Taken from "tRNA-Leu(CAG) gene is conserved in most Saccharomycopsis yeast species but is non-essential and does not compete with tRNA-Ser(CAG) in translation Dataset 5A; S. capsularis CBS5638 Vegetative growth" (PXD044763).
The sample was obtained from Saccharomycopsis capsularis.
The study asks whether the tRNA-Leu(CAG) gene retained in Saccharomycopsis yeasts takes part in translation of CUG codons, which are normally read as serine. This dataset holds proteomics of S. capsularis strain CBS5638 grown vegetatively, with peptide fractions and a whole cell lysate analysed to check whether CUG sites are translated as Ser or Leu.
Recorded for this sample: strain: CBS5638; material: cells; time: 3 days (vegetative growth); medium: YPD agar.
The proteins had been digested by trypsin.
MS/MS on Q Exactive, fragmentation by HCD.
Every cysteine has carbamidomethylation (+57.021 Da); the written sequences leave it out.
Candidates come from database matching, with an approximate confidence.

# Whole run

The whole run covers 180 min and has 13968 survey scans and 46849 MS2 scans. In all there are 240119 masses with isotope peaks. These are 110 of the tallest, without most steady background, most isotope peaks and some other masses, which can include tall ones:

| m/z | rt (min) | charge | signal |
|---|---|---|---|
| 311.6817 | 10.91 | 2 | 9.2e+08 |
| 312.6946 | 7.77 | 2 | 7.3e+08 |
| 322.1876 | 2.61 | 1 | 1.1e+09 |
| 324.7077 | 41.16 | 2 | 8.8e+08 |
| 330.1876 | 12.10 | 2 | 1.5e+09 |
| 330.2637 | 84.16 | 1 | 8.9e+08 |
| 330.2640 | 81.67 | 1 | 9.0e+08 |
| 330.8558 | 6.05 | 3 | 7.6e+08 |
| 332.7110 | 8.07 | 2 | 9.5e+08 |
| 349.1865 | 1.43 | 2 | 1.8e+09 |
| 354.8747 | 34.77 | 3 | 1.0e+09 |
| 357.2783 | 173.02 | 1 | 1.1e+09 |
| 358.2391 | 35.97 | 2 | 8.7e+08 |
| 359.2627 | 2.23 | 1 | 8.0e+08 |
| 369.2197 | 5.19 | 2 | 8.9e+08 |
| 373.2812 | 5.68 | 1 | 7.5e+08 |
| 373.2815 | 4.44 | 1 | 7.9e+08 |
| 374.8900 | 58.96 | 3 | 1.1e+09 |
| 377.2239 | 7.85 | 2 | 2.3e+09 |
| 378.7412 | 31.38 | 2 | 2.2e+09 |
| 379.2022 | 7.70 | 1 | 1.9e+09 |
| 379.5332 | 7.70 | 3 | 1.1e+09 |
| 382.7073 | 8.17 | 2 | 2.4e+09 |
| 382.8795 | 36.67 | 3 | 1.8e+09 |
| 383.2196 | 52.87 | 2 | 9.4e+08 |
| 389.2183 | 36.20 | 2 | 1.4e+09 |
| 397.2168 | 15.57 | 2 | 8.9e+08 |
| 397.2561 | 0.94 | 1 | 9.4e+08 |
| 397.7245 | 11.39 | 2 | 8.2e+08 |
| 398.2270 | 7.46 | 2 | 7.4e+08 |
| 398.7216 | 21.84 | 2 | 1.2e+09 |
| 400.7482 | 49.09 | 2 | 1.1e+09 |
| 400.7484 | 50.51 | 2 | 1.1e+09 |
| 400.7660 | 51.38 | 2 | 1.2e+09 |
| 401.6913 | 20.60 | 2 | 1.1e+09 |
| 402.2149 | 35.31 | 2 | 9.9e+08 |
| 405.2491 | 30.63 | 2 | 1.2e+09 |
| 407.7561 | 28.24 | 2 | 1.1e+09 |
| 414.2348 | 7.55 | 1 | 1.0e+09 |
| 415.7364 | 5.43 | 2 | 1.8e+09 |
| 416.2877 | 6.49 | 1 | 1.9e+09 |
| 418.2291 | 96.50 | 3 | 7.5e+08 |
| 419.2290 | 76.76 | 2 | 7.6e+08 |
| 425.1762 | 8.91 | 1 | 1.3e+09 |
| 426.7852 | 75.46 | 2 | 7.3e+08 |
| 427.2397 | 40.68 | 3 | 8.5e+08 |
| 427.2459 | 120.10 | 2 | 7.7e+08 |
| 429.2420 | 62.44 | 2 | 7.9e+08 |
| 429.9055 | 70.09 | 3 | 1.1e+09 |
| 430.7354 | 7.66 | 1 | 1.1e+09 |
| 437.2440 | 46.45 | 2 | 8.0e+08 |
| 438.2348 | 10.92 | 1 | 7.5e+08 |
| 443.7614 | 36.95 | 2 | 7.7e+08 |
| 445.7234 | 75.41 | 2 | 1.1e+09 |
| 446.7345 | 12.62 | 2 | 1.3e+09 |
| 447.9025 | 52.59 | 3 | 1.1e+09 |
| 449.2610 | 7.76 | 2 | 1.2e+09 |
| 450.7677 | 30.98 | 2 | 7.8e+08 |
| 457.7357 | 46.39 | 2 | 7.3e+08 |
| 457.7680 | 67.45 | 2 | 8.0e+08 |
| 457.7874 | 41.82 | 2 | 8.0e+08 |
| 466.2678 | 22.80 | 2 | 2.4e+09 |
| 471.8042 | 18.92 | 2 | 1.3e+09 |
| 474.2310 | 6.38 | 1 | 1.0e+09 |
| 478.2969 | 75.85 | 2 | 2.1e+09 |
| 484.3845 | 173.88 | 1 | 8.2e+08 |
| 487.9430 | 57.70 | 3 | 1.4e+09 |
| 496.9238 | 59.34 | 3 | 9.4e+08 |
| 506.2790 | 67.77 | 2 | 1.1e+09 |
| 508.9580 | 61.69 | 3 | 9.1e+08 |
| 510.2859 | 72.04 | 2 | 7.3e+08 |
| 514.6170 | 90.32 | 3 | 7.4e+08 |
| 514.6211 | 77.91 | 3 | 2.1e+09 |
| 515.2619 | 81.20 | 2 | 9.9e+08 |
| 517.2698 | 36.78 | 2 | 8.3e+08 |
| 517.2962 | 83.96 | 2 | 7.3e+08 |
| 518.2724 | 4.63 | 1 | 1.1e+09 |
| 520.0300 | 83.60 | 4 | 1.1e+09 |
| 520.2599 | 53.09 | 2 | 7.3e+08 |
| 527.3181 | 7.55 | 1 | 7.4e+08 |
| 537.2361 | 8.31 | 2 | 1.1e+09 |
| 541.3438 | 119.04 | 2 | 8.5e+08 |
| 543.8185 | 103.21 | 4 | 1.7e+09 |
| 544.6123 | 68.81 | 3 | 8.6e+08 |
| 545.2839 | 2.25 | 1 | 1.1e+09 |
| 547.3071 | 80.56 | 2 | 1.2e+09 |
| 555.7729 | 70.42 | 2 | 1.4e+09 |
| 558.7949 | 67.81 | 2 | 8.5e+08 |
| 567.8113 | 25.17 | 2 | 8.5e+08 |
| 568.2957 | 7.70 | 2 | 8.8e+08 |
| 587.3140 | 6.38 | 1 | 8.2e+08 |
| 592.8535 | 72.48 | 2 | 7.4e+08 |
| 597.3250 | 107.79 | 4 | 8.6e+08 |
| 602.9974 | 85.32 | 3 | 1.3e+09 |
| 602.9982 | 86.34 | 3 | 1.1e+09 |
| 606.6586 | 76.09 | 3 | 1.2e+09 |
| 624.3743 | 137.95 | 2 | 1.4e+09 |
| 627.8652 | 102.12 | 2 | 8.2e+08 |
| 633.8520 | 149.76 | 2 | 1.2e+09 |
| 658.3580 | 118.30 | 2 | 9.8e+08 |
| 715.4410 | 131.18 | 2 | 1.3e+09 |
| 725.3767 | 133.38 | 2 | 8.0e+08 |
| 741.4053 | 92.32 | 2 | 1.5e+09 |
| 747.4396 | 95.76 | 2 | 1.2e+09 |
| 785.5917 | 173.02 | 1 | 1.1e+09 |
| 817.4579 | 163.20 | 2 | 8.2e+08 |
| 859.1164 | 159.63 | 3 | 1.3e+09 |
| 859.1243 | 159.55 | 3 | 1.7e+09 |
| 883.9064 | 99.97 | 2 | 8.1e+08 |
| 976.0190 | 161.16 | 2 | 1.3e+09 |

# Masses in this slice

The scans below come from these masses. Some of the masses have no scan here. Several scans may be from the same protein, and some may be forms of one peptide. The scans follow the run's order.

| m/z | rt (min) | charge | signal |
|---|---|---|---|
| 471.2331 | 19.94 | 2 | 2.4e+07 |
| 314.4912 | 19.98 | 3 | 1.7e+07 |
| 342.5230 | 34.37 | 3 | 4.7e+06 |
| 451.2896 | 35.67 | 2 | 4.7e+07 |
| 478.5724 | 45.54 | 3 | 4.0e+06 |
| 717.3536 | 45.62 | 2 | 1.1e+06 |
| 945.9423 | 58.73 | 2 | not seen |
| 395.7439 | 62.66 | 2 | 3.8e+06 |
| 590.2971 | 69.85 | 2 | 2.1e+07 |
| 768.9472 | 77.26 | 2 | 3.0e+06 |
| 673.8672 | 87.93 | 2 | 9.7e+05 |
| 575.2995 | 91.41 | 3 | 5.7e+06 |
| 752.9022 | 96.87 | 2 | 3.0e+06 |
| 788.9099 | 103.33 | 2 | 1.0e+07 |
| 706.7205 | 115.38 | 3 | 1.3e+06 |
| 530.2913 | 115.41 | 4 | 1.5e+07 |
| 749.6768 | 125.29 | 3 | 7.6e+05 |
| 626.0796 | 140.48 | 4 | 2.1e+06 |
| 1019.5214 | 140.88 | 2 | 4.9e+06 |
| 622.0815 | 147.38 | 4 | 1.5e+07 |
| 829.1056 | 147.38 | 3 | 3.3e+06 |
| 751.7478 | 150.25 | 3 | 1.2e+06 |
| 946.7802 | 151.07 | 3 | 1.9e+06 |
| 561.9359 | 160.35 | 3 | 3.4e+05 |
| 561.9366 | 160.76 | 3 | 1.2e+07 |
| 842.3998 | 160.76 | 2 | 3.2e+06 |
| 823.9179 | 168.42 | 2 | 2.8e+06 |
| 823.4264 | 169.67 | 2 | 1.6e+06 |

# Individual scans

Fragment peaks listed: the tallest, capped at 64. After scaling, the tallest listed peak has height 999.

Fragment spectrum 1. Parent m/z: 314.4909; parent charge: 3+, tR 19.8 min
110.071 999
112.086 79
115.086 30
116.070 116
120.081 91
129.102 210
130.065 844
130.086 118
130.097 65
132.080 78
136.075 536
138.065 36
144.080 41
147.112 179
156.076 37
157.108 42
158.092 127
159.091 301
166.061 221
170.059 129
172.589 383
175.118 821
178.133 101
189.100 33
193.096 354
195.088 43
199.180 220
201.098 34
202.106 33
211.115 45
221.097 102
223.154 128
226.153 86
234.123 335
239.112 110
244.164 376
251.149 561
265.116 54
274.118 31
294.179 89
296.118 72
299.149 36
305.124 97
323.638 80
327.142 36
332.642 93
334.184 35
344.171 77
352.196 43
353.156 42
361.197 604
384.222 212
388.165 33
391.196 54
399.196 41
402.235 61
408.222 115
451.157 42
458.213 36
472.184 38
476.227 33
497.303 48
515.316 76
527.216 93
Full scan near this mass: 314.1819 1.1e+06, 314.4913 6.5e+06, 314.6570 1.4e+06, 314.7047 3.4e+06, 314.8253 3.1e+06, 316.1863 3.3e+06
First choice: LHTNDWR
Certainty: probable, 90%
From: ATP-dependent 6-phosphofructokinase (DASC09_037790, A0AAV5QP62, Saccharomycopsis crataegensis)
Marked peaks: imm H at 110.071, y1+ at 175.118, y2+ at 361.197, b2+ at 251.149, y2-NH3++ at 172.589, imm W at 159.091, a2+ at 223.154, y1-NH3+ at 158.092, int. HT at 239.112, imm R-NH3 at 112.086, y2-NH3+ at 344.171, b3+ at 352.196, int. HTN at 353.156, y1-H2O+ at 157.108, y3-H2O+ at 458.213, b3-H2O+ at 334.184, y3+ at 476.227

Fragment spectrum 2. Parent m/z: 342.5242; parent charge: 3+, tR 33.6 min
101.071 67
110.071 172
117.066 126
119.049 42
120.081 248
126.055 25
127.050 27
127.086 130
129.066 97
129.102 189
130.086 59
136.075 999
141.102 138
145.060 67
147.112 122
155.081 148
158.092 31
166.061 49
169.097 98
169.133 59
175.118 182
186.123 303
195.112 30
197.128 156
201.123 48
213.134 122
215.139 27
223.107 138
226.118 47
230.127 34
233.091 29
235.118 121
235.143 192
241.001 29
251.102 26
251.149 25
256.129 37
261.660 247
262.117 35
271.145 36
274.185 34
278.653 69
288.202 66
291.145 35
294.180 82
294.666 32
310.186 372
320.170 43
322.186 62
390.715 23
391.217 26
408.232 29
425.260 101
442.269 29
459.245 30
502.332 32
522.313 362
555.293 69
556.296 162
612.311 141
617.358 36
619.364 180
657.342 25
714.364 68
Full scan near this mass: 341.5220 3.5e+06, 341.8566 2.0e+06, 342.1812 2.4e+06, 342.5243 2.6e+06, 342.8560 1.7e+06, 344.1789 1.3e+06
First choice: SGYVPPHLR
Certainty: secure, 99%
From: Eukaryotic translation initiation factor 3 subunit G (TIF35, A0AAV5QQN4, Saccharomycopsis crataegensis)
Marked peaks: imm Y at 136.075, y5++ at 310.186, y4+ at 522.313, y4++ at 261.660, y1+ at 175.118, y5+ at 619.364, imm H at 110.071, int. VP at 197.128, a2+ at 117.066, y3++ at 213.134, int. PH at 235.118, y3+ at 425.260, int. VPP at 294.180, b2+ at 145.060, y2+ at 288.202, int. VP-CO at 169.133, y1-NH3+ at 158.092, int. PP at 195.112, y3-NH3+ at 408.232, b2-H2O+ at 127.050, int. HL at 251.149

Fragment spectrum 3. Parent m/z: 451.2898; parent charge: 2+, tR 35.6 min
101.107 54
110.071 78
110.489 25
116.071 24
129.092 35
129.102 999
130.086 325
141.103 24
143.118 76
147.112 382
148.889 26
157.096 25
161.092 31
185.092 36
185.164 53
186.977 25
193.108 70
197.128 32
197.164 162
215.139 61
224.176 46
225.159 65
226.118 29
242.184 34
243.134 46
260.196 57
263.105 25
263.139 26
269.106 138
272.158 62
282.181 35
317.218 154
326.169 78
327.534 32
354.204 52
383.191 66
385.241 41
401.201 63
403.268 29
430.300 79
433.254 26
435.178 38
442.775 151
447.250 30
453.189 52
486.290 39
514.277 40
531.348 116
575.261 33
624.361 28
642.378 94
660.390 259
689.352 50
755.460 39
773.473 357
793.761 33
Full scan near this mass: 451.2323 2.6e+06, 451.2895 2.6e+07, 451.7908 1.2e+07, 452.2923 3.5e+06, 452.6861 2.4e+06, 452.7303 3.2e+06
First choice: KLTELGLK
Certainty: secure, 98%
From: Coatomer subunit beta' (DASC09_005770, A0AAV5QET5, Saccharomycopsis crataegensis)
Marked peaks: y1-H2O+ at 129.102, y1+ at 147.112, y7+ at 773.473, y1-NH3+ at 130.086, y6+ at 660.390, y3+ at 317.218, p-NH3++ at 442.775, b6+ at 642.378, y4+ at 430.300, b2-NH3+ at 225.159, int. TELG at 401.201, int. LT at 215.139, y2+ at 260.196, a1+ at 101.107, int. EL at 243.134, b2-H2O+ at 224.176, b7+ at 755.460, b2+ at 242.184, int. LT-H2O at 197.128

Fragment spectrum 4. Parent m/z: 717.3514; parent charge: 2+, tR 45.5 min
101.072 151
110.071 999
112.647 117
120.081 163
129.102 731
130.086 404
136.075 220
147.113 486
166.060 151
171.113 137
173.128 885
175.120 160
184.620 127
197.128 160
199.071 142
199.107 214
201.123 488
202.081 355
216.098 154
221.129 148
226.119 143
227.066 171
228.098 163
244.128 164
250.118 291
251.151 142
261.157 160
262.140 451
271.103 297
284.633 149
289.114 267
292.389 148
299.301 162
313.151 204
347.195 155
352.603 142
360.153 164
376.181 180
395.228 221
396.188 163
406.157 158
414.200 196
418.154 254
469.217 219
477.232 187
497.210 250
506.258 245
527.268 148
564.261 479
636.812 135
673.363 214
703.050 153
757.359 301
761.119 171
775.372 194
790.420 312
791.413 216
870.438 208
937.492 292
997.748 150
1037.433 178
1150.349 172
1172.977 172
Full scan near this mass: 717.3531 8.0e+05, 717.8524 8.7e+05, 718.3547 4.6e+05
First choice: SNSAHFLLSTNDK
Certainty: secure, 99%
From: Protein phosphatase PP2A regulatory subunit B (DASC09_053790, A0AAV5QU64, Saccharomycopsis crataegensis)
Marked peaks: imm H at 110.071, y1-H2O+ at 129.102, y1+ at 147.113, y5+ at 564.261, y2+ at 262.140, y1-NH3+ at 130.086, b2+ at 202.081, y7+ at 790.420, b7+ at 757.359, b3-H2O+ at 271.103, y8+ at 937.492, b3+ at 289.114, int. STND at 418.154, b5+ at 497.210, a5+ at 469.217, b8+ at 870.438, y4+ at 477.232, y3+ at 376.181, b4+ at 360.153, y2-H2O+ at 244.128, imm F at 120.081

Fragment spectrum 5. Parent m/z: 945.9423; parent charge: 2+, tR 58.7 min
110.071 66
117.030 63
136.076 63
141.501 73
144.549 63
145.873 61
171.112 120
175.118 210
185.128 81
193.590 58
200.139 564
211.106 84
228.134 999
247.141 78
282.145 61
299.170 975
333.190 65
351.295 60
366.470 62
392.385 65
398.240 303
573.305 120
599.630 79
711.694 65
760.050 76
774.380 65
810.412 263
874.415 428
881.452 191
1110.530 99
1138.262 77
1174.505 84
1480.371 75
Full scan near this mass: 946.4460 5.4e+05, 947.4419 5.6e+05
First choice: NIAVMTSGGDAPGM[+15.9949]NANVR
Certainty: probable, 85%
Other possibilities: NIAVMTSGGDAP[+15.9949]GMNANVR [outside chance, 5%]
From: ATP-dependent 6-phosphofructokinase (DASC09_037790, A0AAV5QP62, Saccharomycopsis crataegensis)
Marked peaks, taking the likeliest candidate: b2+ at 228.134, b3+ at 299.170, a2+ at 200.139, y8+ at 874.415, b4+ at 398.240, y1+ at 175.118, y9-CH4SO+ at 881.452, y5+ at 573.305, int. AV at 171.112, y12-CH4SO+ at 1110.530, b2-NH3+ at 211.106, int. IA at 185.128, b8+ at 774.380, b3-NH3+ at 282.145

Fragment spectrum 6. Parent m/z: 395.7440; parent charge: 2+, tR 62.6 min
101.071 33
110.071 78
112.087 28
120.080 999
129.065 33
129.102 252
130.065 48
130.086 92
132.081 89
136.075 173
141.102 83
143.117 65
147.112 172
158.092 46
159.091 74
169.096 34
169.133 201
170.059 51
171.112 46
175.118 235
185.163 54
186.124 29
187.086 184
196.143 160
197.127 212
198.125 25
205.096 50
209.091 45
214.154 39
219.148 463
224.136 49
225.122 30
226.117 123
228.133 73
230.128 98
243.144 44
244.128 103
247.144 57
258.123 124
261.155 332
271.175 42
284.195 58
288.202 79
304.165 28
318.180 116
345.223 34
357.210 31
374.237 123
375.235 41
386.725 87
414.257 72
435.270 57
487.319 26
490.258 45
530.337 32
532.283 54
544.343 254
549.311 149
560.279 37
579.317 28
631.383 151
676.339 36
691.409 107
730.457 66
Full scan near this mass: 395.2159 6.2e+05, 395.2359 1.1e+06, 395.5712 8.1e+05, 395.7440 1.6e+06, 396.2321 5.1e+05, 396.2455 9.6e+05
First choice: VFGILNK
Certainty: secure, 99%
From: Apd1 protein (DASC09_043280, A0AAV5QS87, Saccharomycopsis crataegensis)
Marked peaks: imm F at 120.080, a2+ at 219.148, y2+ at 261.155, y5+ at 544.343, y1-H2O+ at 129.102, y1+ at 147.112, y3+ at 374.237, int. FGI at 318.180, y6+ at 691.409, y2-NH3+ at 244.128, y1-NH3+ at 130.086, int. LN at 228.133, int. GI-CO at 143.117, int. GIL at 284.195, b2+ at 247.144, int. FG at 205.096, int. GI at 171.112, y2-H2O+ at 243.144, b5+ at 530.337, y3-NH3+ at 357.210, b3+ at 304.165, y4+ at 487.319

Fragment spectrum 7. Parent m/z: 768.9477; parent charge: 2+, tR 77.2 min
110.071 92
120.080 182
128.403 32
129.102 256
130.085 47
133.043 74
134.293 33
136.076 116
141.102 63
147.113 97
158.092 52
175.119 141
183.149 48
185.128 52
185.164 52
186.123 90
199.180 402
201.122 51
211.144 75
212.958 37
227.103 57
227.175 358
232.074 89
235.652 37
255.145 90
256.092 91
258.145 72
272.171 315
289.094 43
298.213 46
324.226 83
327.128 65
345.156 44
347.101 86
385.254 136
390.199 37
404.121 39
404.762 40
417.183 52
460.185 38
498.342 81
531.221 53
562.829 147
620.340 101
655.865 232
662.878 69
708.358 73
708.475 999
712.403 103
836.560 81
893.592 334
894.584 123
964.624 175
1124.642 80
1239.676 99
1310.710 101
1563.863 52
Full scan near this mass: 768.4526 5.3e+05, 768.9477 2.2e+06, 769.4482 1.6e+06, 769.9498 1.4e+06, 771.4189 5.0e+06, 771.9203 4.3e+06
First choice: LLADCVGKPVVIPR
Certainty: secure, 99%
From: Phosphotransferase (DASC09_027840, A0AAV5QLZ2, Saccharomycopsis crataegensis)
Marked peaks: a2+ at 199.180, b2+ at 227.175, y2+ at 272.171, y12++ at 655.865, y9+ at 964.624, y10++ at 562.829, y1+ at 175.119, y3+ at 385.254, y13++ at 712.403, y11++ at 620.340, y12+ at 1310.710, y11+ at 1239.676, y2-NH3+ at 255.145, int. ADC at 347.101, y10+ at 1124.642, imm C(cam) at 133.043, y1-NH3+ at 158.092, b3+ at 298.213, int. LADC at 460.185

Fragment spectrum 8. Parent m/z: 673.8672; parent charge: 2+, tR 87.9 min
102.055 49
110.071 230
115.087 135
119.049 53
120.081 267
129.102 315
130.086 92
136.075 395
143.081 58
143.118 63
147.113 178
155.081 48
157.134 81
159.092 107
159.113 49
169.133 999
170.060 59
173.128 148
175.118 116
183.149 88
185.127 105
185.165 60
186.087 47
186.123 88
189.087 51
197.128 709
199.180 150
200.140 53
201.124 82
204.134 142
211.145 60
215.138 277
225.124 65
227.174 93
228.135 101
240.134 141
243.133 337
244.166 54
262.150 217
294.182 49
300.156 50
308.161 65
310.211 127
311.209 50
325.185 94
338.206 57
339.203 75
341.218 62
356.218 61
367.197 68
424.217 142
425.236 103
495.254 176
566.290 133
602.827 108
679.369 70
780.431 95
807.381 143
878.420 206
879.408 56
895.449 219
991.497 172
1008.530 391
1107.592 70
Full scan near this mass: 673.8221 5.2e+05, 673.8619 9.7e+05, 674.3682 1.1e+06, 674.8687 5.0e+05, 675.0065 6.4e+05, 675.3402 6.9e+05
First choice: AAPVIDTLAAGYGK
Certainty: secure, 99%
From: 60S ribosomal protein L28 (DASC09_047470, A0AAV5QRA4, Saccharomycopsis crataegensis)
Marked peaks: imm Y at 136.075, y10+ at 1008.530, y1-H2O+ at 129.102, y9+ at 895.449, y9-NH3+ at 878.420, y1+ at 147.113, y5+ at 495.254, y10-NH3+ at 991.497, y2+ at 204.134, y4+ at 424.217, b3+ at 240.134, a2+ at 115.087, y6+ at 566.290, int. PVI at 310.211, y12++ at 602.827, int. PVID at 425.236, y8+ at 780.431, y1-NH3+ at 130.086, y2-H2O+ at 186.123, b4+ at 339.203, y11+ at 1107.592, y7+ at 679.369, y3+ at 367.197, b2+ at 143.081, a4+ at 311.209

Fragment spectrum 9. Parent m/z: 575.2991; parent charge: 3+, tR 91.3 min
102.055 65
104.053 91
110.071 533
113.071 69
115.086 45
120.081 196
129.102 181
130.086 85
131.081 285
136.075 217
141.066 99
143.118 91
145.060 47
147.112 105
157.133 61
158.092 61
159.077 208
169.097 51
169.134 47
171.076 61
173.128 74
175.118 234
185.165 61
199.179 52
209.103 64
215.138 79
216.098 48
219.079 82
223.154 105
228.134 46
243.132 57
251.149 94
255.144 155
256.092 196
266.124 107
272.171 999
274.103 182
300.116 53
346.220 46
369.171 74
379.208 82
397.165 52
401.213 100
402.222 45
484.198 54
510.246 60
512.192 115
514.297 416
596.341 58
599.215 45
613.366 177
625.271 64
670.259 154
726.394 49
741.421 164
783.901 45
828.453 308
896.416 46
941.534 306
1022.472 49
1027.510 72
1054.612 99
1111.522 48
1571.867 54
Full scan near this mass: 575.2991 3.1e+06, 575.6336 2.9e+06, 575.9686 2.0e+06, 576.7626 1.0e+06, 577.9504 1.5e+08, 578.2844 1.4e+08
First choice: unknown

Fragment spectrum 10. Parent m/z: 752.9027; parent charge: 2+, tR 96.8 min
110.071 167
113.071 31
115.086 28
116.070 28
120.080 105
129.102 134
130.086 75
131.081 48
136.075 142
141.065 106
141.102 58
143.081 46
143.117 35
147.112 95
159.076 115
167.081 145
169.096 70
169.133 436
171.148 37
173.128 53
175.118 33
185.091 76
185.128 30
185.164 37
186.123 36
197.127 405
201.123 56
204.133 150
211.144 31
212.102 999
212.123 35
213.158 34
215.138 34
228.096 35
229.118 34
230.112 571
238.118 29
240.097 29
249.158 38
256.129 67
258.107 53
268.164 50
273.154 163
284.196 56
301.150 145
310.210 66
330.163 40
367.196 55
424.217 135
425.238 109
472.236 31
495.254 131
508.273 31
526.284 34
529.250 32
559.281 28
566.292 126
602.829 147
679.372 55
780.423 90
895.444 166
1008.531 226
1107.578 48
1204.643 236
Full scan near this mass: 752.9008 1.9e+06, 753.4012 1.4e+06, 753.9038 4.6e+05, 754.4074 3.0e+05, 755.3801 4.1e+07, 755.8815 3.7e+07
Compared with scan 8, this peptide measures about 158.07 Da heavier. The peaks in common include scan 8's y4+, y5+, y6+, y7+, y8+, y9+, y10+ and y12++. Shifted by that mass: that scan's b2+ to 301.150 (b4+ here).
First choice: ASAAPVIDTLAAGYGK
Certainty: secure, 99%
From: 60S ribosomal protein L28 (DASC09_047470, A0AAV5QRA4, Saccharomycopsis crataegensis)
Marked peaks: b3-H2O+ at 212.102, b3+ at 230.112, int. PV-CO at 169.133, int. PV at 197.127, y12+ at 1204.643, y10+ at 1008.531, y9+ at 895.444, a4+ at 273.154, y2+ at 204.133, y12++ at 602.829, b4+ at 301.150, imm Y at 136.075, y4+ at 424.217, y1-H2O+ at 129.102, y5+ at 495.254, y6+ at 566.292, b2+ at 159.076, int. PVID at 425.238, b2-H2O+ at 141.065, y1+ at 147.112, y8+ at 780.423, y1-NH3+ at 130.086, int. AP at 169.096, int. PVI at 310.210, int. AP-CO at 141.102, int. ID-CO at 201.123, y7+ at 679.372, y3+ at 367.196, int. APV at 268.164, a2+ at 131.081, int. AA at 143.081, int. IDT at 330.163, int. VI-CO at 185.164, y2-H2O+ at 186.123, int. ID at 229.118, int. VI at 213.158, int. TL at 215.138, int. PVIDT at 526.284, int. LA at 185.128, int. AA-CO at 115.086

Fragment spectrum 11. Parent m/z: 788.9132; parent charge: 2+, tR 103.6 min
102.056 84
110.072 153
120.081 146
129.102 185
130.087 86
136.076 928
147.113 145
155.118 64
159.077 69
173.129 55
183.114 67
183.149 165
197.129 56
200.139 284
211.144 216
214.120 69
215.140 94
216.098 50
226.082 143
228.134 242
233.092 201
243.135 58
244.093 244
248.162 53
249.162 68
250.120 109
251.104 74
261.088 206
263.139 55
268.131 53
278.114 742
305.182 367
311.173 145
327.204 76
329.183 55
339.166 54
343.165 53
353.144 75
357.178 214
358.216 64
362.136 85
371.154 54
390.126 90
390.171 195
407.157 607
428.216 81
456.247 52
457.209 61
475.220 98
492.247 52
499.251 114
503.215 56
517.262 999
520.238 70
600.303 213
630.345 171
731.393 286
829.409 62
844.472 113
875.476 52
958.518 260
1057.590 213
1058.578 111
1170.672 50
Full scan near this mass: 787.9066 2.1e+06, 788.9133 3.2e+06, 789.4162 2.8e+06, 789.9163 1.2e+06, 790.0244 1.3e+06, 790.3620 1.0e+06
First choice: YNEIVNLTLPDGTK
Certainty: secure, 99%
From: Vacuolar proton pump subunit B (DASC09_032800, A0AAV5QN39, Saccharomycopsis crataegensis)
Marked peaks: y5+ at 517.262, imm Y at 136.076, b2+ at 278.114, b3+ at 407.157, y3+ at 305.182, y7+ at 731.393, int. NL-CO at 200.139, y9+ at 958.518, int. NE at 244.093, int. NL at 228.134, int. LP at 211.144, int. NEI at 357.178, y10+ at 1057.590, b2-NH3+ at 261.088, y1-H2O+ at 129.102, y6+ at 630.345, int. LP-CO at 183.149, y1+ at 147.113, int. NLT-H2O at 311.173, int. NE-H2O at 226.082, y5-H2O+ at 499.251, y8+ at 844.472, a2+ at 250.120, int. LT at 215.140, b3-NH3+ at 390.126, y1-NH3+ at 130.087, imm E at 102.056, int. IVN at 327.204, b4+ at 520.238, int. VN at 214.120, int. GT at 159.077, b7-NH3+ at 829.409, int. EI at 243.135, b4-NH3+ at 503.215, int. LT-H2O at 197.129, int. NLT at 329.183, int. NEI-H2O at 339.166, int. PDGT at 371.154, y2+ at 248.162, int. NEIV at 456.247, a4+ at 492.247, int. NE-CO at 216.098, y11+ at 1170.672

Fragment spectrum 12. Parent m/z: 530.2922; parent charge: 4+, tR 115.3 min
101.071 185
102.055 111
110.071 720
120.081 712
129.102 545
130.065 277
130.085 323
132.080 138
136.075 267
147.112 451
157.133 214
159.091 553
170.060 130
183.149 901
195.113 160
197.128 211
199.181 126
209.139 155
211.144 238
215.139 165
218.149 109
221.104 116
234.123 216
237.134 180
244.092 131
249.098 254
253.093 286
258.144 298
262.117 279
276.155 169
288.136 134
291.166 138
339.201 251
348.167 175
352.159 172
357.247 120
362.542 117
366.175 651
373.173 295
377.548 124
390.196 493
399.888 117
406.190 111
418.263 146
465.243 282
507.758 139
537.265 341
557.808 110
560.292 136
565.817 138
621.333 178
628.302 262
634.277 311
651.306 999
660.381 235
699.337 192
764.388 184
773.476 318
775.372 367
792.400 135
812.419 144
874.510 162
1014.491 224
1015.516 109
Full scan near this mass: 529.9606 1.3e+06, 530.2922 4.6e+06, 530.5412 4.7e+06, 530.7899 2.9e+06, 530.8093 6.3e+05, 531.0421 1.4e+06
First choice: IDHVYFKPIQLINFNEK
Certainty: secure, 99%
From: Eukaryotic translation initiation factor 3 subunit C (NIP1, A0AAV5QDJ2, Saccharomycopsis crataegensis)
Marked peaks: y5+ at 651.306, int. PI-CO at 183.149, imm H at 110.071, imm F at 120.081, b3+ at 366.175, y1-H2O+ at 129.102, y3+ at 390.196, y1+ at 147.112, b6+ at 775.372, y4+ at 537.265, y1-NH3+ at 130.085, y5-NH3+ at 634.277, y2-H2O+ at 258.144, y3-NH3+ at 373.173, int. DH at 253.093, b4+ at 465.243, int. NF at 262.117, y2-NH3++ at 130.065, imm Y at 136.075, b5+ at 628.302, int. PIQ at 339.201, int. PI at 211.144, int. NF-CO at 234.123, imm Q at 101.071, y6+ at 764.388, int. HV at 237.134, b10++ at 621.333, b3-H2O+ at 348.167, int. DHV at 352.159, y2+ at 276.155, int. HV-CO at 209.139, int. NE at 244.092, imm E at 102.055
Probably co-isolated: QHVNVVVIGHVDSGK (3+, m/z 529.96): y3+ at 291.166, y4+ at 406.190, y7+ at 699.337, y8+ at 812.419

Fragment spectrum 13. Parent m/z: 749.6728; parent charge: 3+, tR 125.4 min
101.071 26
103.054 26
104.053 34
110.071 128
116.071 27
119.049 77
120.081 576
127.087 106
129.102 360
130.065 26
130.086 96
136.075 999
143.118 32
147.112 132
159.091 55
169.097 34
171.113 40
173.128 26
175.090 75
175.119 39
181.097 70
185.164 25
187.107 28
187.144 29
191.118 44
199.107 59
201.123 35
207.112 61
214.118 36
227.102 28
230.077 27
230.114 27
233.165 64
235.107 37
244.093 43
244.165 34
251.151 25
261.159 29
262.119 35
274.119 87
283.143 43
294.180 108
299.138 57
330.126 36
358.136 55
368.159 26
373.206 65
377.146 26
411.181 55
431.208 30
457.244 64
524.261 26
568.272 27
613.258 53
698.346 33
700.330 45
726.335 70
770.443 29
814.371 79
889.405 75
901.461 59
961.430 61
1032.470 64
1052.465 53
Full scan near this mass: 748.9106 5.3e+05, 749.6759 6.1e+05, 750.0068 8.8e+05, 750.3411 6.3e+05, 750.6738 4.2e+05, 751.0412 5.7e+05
First choice: AMLCHIYYYAFNN[+0.9840]QYFK
Certainty: favoured, 70%
Other possibilities: AMLCHIYYYAFNNQ[+0.9840]YFK [outside chance, 25%]
From: Eukaryotic translation initiation factor 3 subunit C (NIP1, A0AAV5QDJ2, Saccharomycopsis crataegensis)
Marked peaks, taking the likeliest candidate: imm Y at 136.075, imm F at 120.081, y1-H2O+ at 129.102, y1+ at 147.112, imm H at 110.071, y2+ at 294.180, y1-NH3+ at 130.086, y6+ at 814.371, b7+ at 889.405, a2+ at 175.090, b6+ at 726.335, y8+ at 1032.470, y3+ at 457.244, y7+ at 961.430, int. YA-CO at 207.112, int. NN[+0.9840]Q at 358.136, int. LCH at 411.181, b5+ at 613.258, b8+ at 1052.465, y5+ at 700.330, int. N[+0.9840]Q at 244.093, int. YA at 235.107, int. FN at 262.119, imm M at 104.053, a6+ at 698.346, int. NN[+0.9840] at 230.077, y4-NH3+ at 568.272, imm Q at 101.071, int. FNN[+0.9840] at 377.146, int. LCHI at 524.261, int. HI at 251.151

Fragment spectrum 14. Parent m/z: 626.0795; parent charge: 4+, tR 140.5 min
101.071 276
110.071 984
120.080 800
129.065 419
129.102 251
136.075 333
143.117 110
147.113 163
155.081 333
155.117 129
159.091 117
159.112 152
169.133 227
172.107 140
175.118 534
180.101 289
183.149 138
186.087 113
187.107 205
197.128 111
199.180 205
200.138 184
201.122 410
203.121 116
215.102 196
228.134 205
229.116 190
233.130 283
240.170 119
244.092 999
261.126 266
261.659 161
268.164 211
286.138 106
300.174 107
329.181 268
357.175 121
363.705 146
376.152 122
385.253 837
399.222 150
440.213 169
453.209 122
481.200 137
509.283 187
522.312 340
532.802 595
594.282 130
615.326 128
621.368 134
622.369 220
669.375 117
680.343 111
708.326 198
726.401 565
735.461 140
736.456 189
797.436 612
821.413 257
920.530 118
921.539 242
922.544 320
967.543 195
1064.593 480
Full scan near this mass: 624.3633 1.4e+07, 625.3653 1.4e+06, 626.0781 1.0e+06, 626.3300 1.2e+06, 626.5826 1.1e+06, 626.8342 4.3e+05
First choice: AGDLM[+15.9949]IIDDHLNLPGLAGFHPLR
Certainty: secure, 98%
From: Purine nucleoside phosphorylase (DASC09_045870, A0AAV5QRP7, Saccharomycopsis crataegensis)
Marked peaks: b3+ at 244.092, imm H at 110.071, y3+ at 385.253, imm F at 120.080, y7+ at 797.436, y10++ at 532.802, y6+ at 726.401, y1+ at 175.118, y10+ at 1064.593, b2+ at 129.065, int. DL-CO at 201.122, y4+ at 522.312, int. PG at 155.081, int. LM[+15.9949]-CO at 233.130, a2+ at 101.071, a4+ at 329.181, int. LM[+15.9949] at 261.126, int. LPG at 268.164, int. LN at 228.134, y9+ at 967.543, int. DL at 229.116, int. LN-CO at 200.138, b5-CH4SO+ at 440.213, y4++ at 261.659, y7++ at 399.222, y6++ at 363.705, int. IDDH at 481.200, int. DLM[+15.9949] at 376.152, b4+ at 357.175, y5+ at 669.375, int. GDL at 286.138

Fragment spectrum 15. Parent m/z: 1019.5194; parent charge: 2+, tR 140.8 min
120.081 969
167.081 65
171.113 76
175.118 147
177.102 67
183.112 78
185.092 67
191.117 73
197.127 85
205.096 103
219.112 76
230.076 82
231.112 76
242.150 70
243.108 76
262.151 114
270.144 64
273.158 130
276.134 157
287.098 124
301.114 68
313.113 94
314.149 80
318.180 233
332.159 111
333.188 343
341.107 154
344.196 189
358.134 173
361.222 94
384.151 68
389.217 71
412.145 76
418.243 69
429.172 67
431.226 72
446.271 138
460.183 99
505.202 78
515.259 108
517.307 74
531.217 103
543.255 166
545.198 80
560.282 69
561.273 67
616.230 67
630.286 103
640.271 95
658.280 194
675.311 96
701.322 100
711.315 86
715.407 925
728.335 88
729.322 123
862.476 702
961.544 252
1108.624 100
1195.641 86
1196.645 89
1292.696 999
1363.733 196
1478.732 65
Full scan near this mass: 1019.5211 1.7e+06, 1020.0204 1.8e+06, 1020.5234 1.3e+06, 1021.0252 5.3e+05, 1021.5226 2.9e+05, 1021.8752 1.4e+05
First choice: LGFAGNDAPSFVFPTAIASR
Certainty: secure, 99%
From: Actin-related protein 3 (DASC09_028270, A0AAV5QL51, Saccharomycopsis crataegensis)
Marked peaks: y12+ at 1292.696, imm F at 120.081, y7+ at 715.407, y8+ at 862.476, y3+ at 333.188, y9+ at 961.544, b3+ at 318.180, y13+ at 1363.733, b7-NH3+ at 658.280, int. VFP at 344.196, int. AGND at 358.134, b6-NH3+ at 543.255, int. GFA at 276.134, y1+ at 175.118, y4+ at 446.271, int. GND at 287.098, b8-NH3+ at 729.322, y2+ at 262.151, int. PSF at 332.159, int. GF at 205.096, y10+ at 1108.624, b7+ at 675.311, a4+ at 361.222, y11+ 13C at 1196.645, b8-H2O+ at 728.335, y11+ at 1195.641, int. ND at 230.076, int. PSF-H2O at 314.149, int. AGN at 243.108, int. FA at 219.112, b2+ at 171.113, y5+ at 517.307, int. FA-CO at 191.117, int. PSFV at 431.226, b4+ at 389.217, b6+ at 560.282, int. NDA at 301.114, int. GF-CO at 177.102, int. PS at 185.092, int. PS-H2O at 167.081, int. PTA at 270.144

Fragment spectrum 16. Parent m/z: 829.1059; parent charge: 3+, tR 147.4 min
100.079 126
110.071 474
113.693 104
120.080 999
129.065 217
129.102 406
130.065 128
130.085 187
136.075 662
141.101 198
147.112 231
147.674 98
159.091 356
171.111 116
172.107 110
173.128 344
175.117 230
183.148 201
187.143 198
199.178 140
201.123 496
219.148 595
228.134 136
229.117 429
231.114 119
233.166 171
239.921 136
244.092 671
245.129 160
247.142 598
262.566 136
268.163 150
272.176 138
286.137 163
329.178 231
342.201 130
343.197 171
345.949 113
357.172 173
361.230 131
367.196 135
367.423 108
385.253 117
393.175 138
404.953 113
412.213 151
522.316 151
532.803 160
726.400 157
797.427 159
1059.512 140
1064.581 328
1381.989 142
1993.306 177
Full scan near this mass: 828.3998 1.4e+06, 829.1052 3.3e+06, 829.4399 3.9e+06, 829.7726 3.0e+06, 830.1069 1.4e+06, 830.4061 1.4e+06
Compared with scan 14, this peptide measures about 15.99 Da lighter. Recurring here: scan 14's b4+, y1+, y3+, y4+, y6+, y7+, y10+ and y10++.
First choice: AGDLMIIDDHLNLPGLAGFHPLR
Certainty: probable, 90%
From: Purine nucleoside phosphorylase (DASC09_045870, A0AAV5QRP7, Saccharomycopsis crataegensis)
Marked peaks: imm F at 120.080, b3+ at 244.092, imm H at 110.071, y10+ at 1064.581, a4+ at 329.178, y1+ at 175.117, b2+ at 129.065, b4+ at 357.172, int. GDL at 286.137, y10++ at 532.803, y7+ at 797.427, y6+ at 726.400, y4+ at 522.316, int. LPG at 268.163, int. IID at 342.201, y3+ at 385.253

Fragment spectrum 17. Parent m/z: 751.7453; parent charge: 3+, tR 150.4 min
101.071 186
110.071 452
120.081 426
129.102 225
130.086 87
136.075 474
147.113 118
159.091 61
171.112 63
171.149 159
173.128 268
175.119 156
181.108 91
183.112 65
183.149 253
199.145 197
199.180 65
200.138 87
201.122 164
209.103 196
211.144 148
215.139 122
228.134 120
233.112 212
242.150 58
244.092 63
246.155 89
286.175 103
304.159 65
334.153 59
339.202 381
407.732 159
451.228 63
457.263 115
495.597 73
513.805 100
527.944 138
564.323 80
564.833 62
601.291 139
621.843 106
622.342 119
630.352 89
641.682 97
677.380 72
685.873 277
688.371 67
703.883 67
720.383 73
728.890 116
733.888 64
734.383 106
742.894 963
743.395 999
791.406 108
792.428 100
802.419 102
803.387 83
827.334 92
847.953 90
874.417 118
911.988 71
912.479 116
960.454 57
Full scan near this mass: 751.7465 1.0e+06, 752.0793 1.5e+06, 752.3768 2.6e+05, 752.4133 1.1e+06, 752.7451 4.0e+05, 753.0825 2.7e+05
First choice: HALEIIHVLTDQNPLQVVVD
Certainty: secure, 99%
From: Ribosomal 40S subunit protein S5 (DASC09_014250, A0AAV5QI87, Saccharomycopsis crataegensis)
Marked peaks: b13++ 13C at 743.395, b13++ at 742.894, imm H at 110.071, b6++ at 339.202, b12++ at 685.873, y2+ at 233.112, b2+ at 209.103, imm Q at 101.071, b7++ at 407.732, b11++ 13C at 622.342, b8++ at 457.263, b13-NH3++ at 734.383, b11++ at 621.843, b9++ at 513.805, a2+ at 181.108, b15++ at 847.953, b16++ at 911.988, b13-H2O++ at 733.888, b4+ at 451.228

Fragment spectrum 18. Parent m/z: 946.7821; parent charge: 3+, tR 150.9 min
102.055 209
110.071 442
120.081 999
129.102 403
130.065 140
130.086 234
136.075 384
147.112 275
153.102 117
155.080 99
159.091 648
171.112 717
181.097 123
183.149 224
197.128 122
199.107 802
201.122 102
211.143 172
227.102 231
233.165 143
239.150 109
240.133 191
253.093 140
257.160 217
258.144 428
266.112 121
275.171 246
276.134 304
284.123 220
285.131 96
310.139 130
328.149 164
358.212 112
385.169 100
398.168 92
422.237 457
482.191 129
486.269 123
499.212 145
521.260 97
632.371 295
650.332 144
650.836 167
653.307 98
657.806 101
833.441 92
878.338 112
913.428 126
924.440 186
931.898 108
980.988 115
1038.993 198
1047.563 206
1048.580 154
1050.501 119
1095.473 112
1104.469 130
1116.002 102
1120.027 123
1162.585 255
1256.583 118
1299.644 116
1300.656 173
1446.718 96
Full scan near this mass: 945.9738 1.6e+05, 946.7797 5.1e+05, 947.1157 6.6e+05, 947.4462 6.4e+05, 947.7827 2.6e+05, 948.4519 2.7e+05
First choice: TPEGNTYDLGASWFHDTLSNPLFQK
Certainty: secure, 99%
From: Polyamine oxidase (DASC09_052920, A0AAV5QTQ7, Saccharomycopsis crataegensis)
Marked peaks: imm F at 120.081, b2+ at 199.107, a2+ at 171.112, imm W at 159.091, y3+ at 422.237, imm H at 110.071, y2-NH3+ at 258.144, y1-H2O+ at 129.102, imm Y at 136.075, int. FQ at 276.134, y5+ at 632.371, y1+ at 147.112, y10+ at 1162.585, y2+ at 275.171, y1-NH3+ at 130.086, int. PE at 227.102, int. PL-CO at 183.149, int. PEG at 284.123, y2-H2O+ at 257.160, imm E at 102.055, y9+ at 1047.563, y16++ at 924.440, y11+ 13C at 1300.656, int. PL at 211.143, y11++ 13C at 650.836, b3+ at 328.149, b5+ at 499.212, y11++ at 650.332, b3-H2O+ at 310.139, b5-NH3+ at 482.191, int. PLFQ at 486.269, b2-H2O+ at 181.097, y19++ at 1120.027, int. PEG-H2O at 266.112, y11+ at 1299.644, y17++ at 980.988, b8+ at 878.338, b20-NH3++ at 1095.473, int. LS at 201.122, b4+ at 385.169, y12+ at 1446.718, int. FH at 285.131, y7+ at 833.441

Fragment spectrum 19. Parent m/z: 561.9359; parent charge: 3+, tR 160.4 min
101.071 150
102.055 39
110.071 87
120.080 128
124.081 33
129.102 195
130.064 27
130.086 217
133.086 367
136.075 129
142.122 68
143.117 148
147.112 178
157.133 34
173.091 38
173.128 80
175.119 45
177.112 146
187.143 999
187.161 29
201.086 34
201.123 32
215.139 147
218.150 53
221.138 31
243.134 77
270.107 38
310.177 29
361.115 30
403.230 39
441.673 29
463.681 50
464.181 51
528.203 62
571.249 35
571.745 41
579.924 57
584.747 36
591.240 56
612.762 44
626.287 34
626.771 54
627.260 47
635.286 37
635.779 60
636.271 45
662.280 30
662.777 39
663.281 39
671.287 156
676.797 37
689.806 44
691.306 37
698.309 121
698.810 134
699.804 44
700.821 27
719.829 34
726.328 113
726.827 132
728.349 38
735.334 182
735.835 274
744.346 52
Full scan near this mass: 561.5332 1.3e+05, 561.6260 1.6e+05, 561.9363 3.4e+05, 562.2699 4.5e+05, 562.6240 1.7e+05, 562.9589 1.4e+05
First choice: TIAECLAEELINAAK with a calcium ion in place of two protons (+37.947 Da); the site is not settled
Certainty: uncertain, 40%
Other possibilities: something unlisted [uncertain, 60%]
From: Ribosomal 40S subunit protein S5 (DASC09_014250, A0AAV5QI87, Saccharomycopsis crataegensis), if the peptide is right
Marked peaks: a2+ at 187.143, y13++ 13C at 735.835, y1-NH3+ at 130.086, y1-H2O+ at 129.102, y13++ at 735.334, y1+ at 147.112, b2+ at 215.139, y13-NH3++ at 726.827, y13-H2O++ at 726.328, y2+ at 218.150, y4+ at 403.230, imm E at 102.055, y12-NH3++ at 691.306, y11-H2O++ at 626.287, y2-NH3+ at 201.123, int. AEC at 361.115

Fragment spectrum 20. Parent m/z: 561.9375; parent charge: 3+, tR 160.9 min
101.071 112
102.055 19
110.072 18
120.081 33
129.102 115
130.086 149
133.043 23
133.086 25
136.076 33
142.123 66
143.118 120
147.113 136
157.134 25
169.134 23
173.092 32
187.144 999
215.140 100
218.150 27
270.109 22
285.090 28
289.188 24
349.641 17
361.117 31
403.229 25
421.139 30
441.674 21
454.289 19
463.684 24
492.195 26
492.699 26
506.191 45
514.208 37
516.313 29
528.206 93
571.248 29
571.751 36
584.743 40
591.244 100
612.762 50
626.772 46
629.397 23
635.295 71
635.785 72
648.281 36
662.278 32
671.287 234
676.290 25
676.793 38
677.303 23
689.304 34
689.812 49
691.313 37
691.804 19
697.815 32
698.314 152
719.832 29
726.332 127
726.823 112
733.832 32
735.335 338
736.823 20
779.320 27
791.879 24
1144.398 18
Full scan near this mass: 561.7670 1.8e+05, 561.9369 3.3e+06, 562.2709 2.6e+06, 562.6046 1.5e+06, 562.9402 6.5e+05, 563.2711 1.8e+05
First choice: TIAECLAEELINAAK + a potassium ion in place of a proton (+37.956 Da) (site open)
Certainty: probable, 90%
From: Ribosomal 40S subunit protein S5 (DASC09_014250, A0AAV5QI87, Saccharomycopsis crataegensis)
Marked peaks: a2+ at 187.144, y13++ at 735.335, y1-NH3+ at 130.086, y1+ at 147.113, y13-H2O++ at 726.332, y1-H2O+ at 129.102, y13-NH3++ at 726.823, b2+ at 215.140, y11++ at 635.295, y12-NH3++ at 691.313, int. AEC at 361.117, y5+ at 516.313, y2+ at 218.150, y4+ at 403.229, y3+ at 289.188, y14++ at 791.879, y6+ at 629.397, imm C(cam) at 133.043, imm E at 102.055

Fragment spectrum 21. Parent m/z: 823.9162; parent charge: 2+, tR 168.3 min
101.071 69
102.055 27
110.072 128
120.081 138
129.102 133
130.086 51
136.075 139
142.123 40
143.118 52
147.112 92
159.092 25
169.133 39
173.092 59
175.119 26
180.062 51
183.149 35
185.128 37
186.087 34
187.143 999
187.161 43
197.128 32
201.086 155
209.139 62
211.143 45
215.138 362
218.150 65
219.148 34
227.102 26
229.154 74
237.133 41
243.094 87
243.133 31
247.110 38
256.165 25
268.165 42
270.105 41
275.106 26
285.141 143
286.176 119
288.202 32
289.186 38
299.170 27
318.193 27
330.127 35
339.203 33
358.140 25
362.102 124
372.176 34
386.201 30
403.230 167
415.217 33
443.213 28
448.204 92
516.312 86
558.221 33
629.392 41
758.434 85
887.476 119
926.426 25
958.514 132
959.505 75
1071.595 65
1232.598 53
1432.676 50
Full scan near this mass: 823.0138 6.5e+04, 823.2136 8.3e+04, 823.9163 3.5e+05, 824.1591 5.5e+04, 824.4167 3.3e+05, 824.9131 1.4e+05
First choice: TIAECLAEELINAAK picked at isotope +1
Certainty: outside chance, 35%
Other possibilities: something unlisted [favoured, 65%]
From: Ribosomal 40S subunit protein S5 (DASC09_014250, A0AAV5QI87, Saccharomycopsis crataegensis), if the peptide is right
Marked peaks: a2+ at 187.143, b2+ at 215.138, y4+ at 403.230, int. AE at 201.086, y1-H2O+ at 129.102, y9+ at 958.514, b3+ at 286.176, y8+ at 887.476, y1+ at 147.112, y5+ at 516.312, y7+ at 758.434, y10+ at 1071.595, y2+ at 218.150, int. AE-CO at 173.092, y1-NH3+ at 130.086, b3-H2O+ at 268.165, y6+ at 629.392, y3+ at 289.186, int. IA at 185.128, int. AEE at 330.127, int. EEL at 372.176, int. NA at 186.087, b4+ at 415.217, b2-H2O+ at 197.128, int. EL at 243.133, y4-NH3+ at 386.201, int. LAEE at 443.213, imm E at 102.055, int. INA at 299.170

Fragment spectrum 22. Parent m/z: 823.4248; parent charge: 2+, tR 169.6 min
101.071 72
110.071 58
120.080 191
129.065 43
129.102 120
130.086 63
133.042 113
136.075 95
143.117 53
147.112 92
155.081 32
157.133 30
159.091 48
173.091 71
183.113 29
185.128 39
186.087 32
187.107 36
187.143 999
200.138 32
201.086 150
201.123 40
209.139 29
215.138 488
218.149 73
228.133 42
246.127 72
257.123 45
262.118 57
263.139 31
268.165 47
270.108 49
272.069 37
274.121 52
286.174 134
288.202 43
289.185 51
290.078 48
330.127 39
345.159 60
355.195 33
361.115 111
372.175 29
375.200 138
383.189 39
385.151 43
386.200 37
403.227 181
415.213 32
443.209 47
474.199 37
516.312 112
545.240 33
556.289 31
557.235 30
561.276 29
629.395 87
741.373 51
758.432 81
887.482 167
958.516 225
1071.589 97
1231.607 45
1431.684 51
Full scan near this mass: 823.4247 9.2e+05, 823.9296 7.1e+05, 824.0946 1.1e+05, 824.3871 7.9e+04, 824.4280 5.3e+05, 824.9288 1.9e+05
Compared with scan 20, the neutral mass is about 37.96 Da lighter. Recurring here: scan 20's b2+, y1+, y2+, y3+, y4+, y5+ and y6+.
First choice: TIAECLAEELINAAK
Certainty: secure, 99%
From: Ribosomal 40S subunit protein S5 (DASC09_014250, A0AAV5QI87, Saccharomycopsis crataegensis)
Marked peaks: a2+ at 187.143, b2+ at 215.138, y9+ at 958.516, y4+ at 403.227, y8+ at 887.482, int. AE at 201.086, b3+ at 286.174, y1-H2O+ at 129.102, imm C(cam) at 133.042, y5+ at 516.312, int. AEC at 361.115, y10+ at 1071.589, y1+ at 147.112, y6+ at 629.395, y7+ at 758.432, y2+ at 218.149, int. CL-CO at 246.127, int. AE-CO at 173.091, y1-NH3+ at 130.086, int. CLA at 345.159, int. CL at 274.121, y3+ at 289.185, int. EC at 290.078, int. LAEE at 443.209, b3-H2O+ at 268.165, int. NAA at 257.123, int. IN at 228.133, y2-NH3+ at 201.123, int. IA at 185.128, int. AEE at 330.127, int. EC-H2O at 272.069, int. IAEC at 474.199, y4-NH3+ at 386.200, int. NA at 186.087, y2-H2O+ at 200.138, b4+ at 415.213, int. IA-CO at 157.133, b5-H2O+ at 557.235, int. EEL at 372.175

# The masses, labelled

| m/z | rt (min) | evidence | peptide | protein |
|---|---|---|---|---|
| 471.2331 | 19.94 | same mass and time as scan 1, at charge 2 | LHTNDWR | ATP-dependent 6-phosphofructokinase (A0AAV5QP62) |
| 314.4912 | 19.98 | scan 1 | LHTNDWR | ATP-dependent 6-phosphofructokinase (A0AAV5QP62) |
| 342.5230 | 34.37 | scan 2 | SGYVPPHLR | TIF35 |
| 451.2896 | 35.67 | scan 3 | KLTELGLK | Coatomer subunit beta' (A0AAV5QET5) |
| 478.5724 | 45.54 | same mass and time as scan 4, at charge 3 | SNSAHFLLSTNDK | Protein phosphatase PP2A regulatory subunit B (A0AAV5QU64) |
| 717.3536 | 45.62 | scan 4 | SNSAHFLLSTNDK | Protein phosphatase PP2A regulatory subunit B (A0AAV5QU64) |
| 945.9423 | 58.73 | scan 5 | NIAVMTSGGDAPGM[+15.9949]NANVR (site uncertain) | ATP-dependent 6-phosphofructokinase (A0AAV5QP62) |
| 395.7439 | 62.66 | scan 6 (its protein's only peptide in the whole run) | VFGILNK | Apd1 protein (A0AAV5QS87) (rests on one peptide) |
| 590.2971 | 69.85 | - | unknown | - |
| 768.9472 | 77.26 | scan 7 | LLADCVGKPVVIPR | Phosphotransferase (A0AAV5QLZ2) |
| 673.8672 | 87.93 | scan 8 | AAPVIDTLAAGYGK | 60S ribosomal protein L28 (A0AAV5QRA4) |
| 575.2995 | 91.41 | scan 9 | unknown | - |
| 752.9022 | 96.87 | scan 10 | ASAAPVIDTLAAGYGK | 60S ribosomal protein L28 (A0AAV5QRA4) |
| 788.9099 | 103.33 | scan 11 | YNEIVNLTLPDGTK | Vacuolar proton pump subunit B (A0AAV5QN39) |
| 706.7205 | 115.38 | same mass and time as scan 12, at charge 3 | IDHVYFKPIQLINFNEK | NIP1 |
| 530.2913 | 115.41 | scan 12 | IDHVYFKPIQLINFNEK | NIP1 |
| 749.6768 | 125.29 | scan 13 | AMLCHIYYYAFNN[+0.9840]QYFK (site uncertain) | NIP1 |
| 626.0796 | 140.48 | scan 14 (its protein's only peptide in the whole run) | AGDLM[+15.9949]IIDDHLNLPGLAGFHPLR | Purine nucleoside phosphorylase (A0AAV5QRP7) (rests on one peptide) |
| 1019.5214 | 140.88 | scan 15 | LGFAGNDAPSFVFPTAIASR | Actin-related protein 3 (A0AAV5QL51) |
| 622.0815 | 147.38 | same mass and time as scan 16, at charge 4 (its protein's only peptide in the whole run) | AGDLMIIDDHLNLPGLAGFHPLR | Purine nucleoside phosphorylase (A0AAV5QRP7) (rests on one peptide) |
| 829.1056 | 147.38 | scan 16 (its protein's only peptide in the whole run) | AGDLMIIDDHLNLPGLAGFHPLR | Purine nucleoside phosphorylase (A0AAV5QRP7) (rests on one peptide) |
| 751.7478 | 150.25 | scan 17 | HALEIIHVLTDQNPLQVVVD | Ribosomal 40S subunit protein S5 (A0AAV5QI87) |
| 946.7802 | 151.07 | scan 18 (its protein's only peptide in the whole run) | TPEGNTYDLGASWFHDTLSNPLFQK | Polyamine oxidase (A0AAV5QTQ7) (rests on one peptide) |
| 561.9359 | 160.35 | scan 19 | TIAECLAEELINAAK with a calcium ion in place of two protons (+37.947 Da) (unlocalised) (only a guess) | Ribosomal 40S subunit protein S5 (A0AAV5QI87), if the peptide is right |
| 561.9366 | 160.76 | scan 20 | TIAECLAEELINAAK with a potassium ion in place of a proton (+37.956 Da) (unlocalised) | Ribosomal 40S subunit protein S5 (A0AAV5QI87) |
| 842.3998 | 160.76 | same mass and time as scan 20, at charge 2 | TIAECLAEELINAAK plus a potassium ion in place of a proton (+37.956 Da), site not determined | Ribosomal 40S subunit protein S5 (A0AAV5QI87) |
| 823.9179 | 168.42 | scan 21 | TIAECLAEELINAAK picked at isotope +1 (only a guess) | Ribosomal 40S subunit protein S5 (A0AAV5QI87), if the peptide is right |
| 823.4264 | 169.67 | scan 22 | TIAECLAEELINAAK | Ribosomal 40S subunit protein S5 (A0AAV5QI87) |

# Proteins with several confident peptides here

- Scans 1 and 5: 2 peptides of ATP-dependent 6-phosphofructokinase (DASC09_037790, A0AAV5QP62, Saccharomycopsis crataegensis). These scans cover residues 87-93 and 191-209 of its 958 residues.
- Scans 8 and 10: 2 peptides of 60S ribosomal protein L28 (DASC09_047470, A0AAV5QRA4, Saccharomycopsis crataegensis). These scans cover residues 96-111 of its 149 residues.
- Scans 12 and 13: 2 peptides of Eukaryotic translation initiation factor 3 subunit C (NIP1, A0AAV5QDJ2, Saccharomycopsis crataegensis). These scans cover residues 429-445 and 494-510 of its 859 residues.
- Scans 17, 20 and 22: 2 peptides of Ribosomal 40S subunit protein S5 (DASC09_014250, A0AAV5QI87, Saccharomycopsis crataegensis). These scans cover residues 123-142 and 196-210 of its 232 residues. Scans 19 and 21 may belong here too.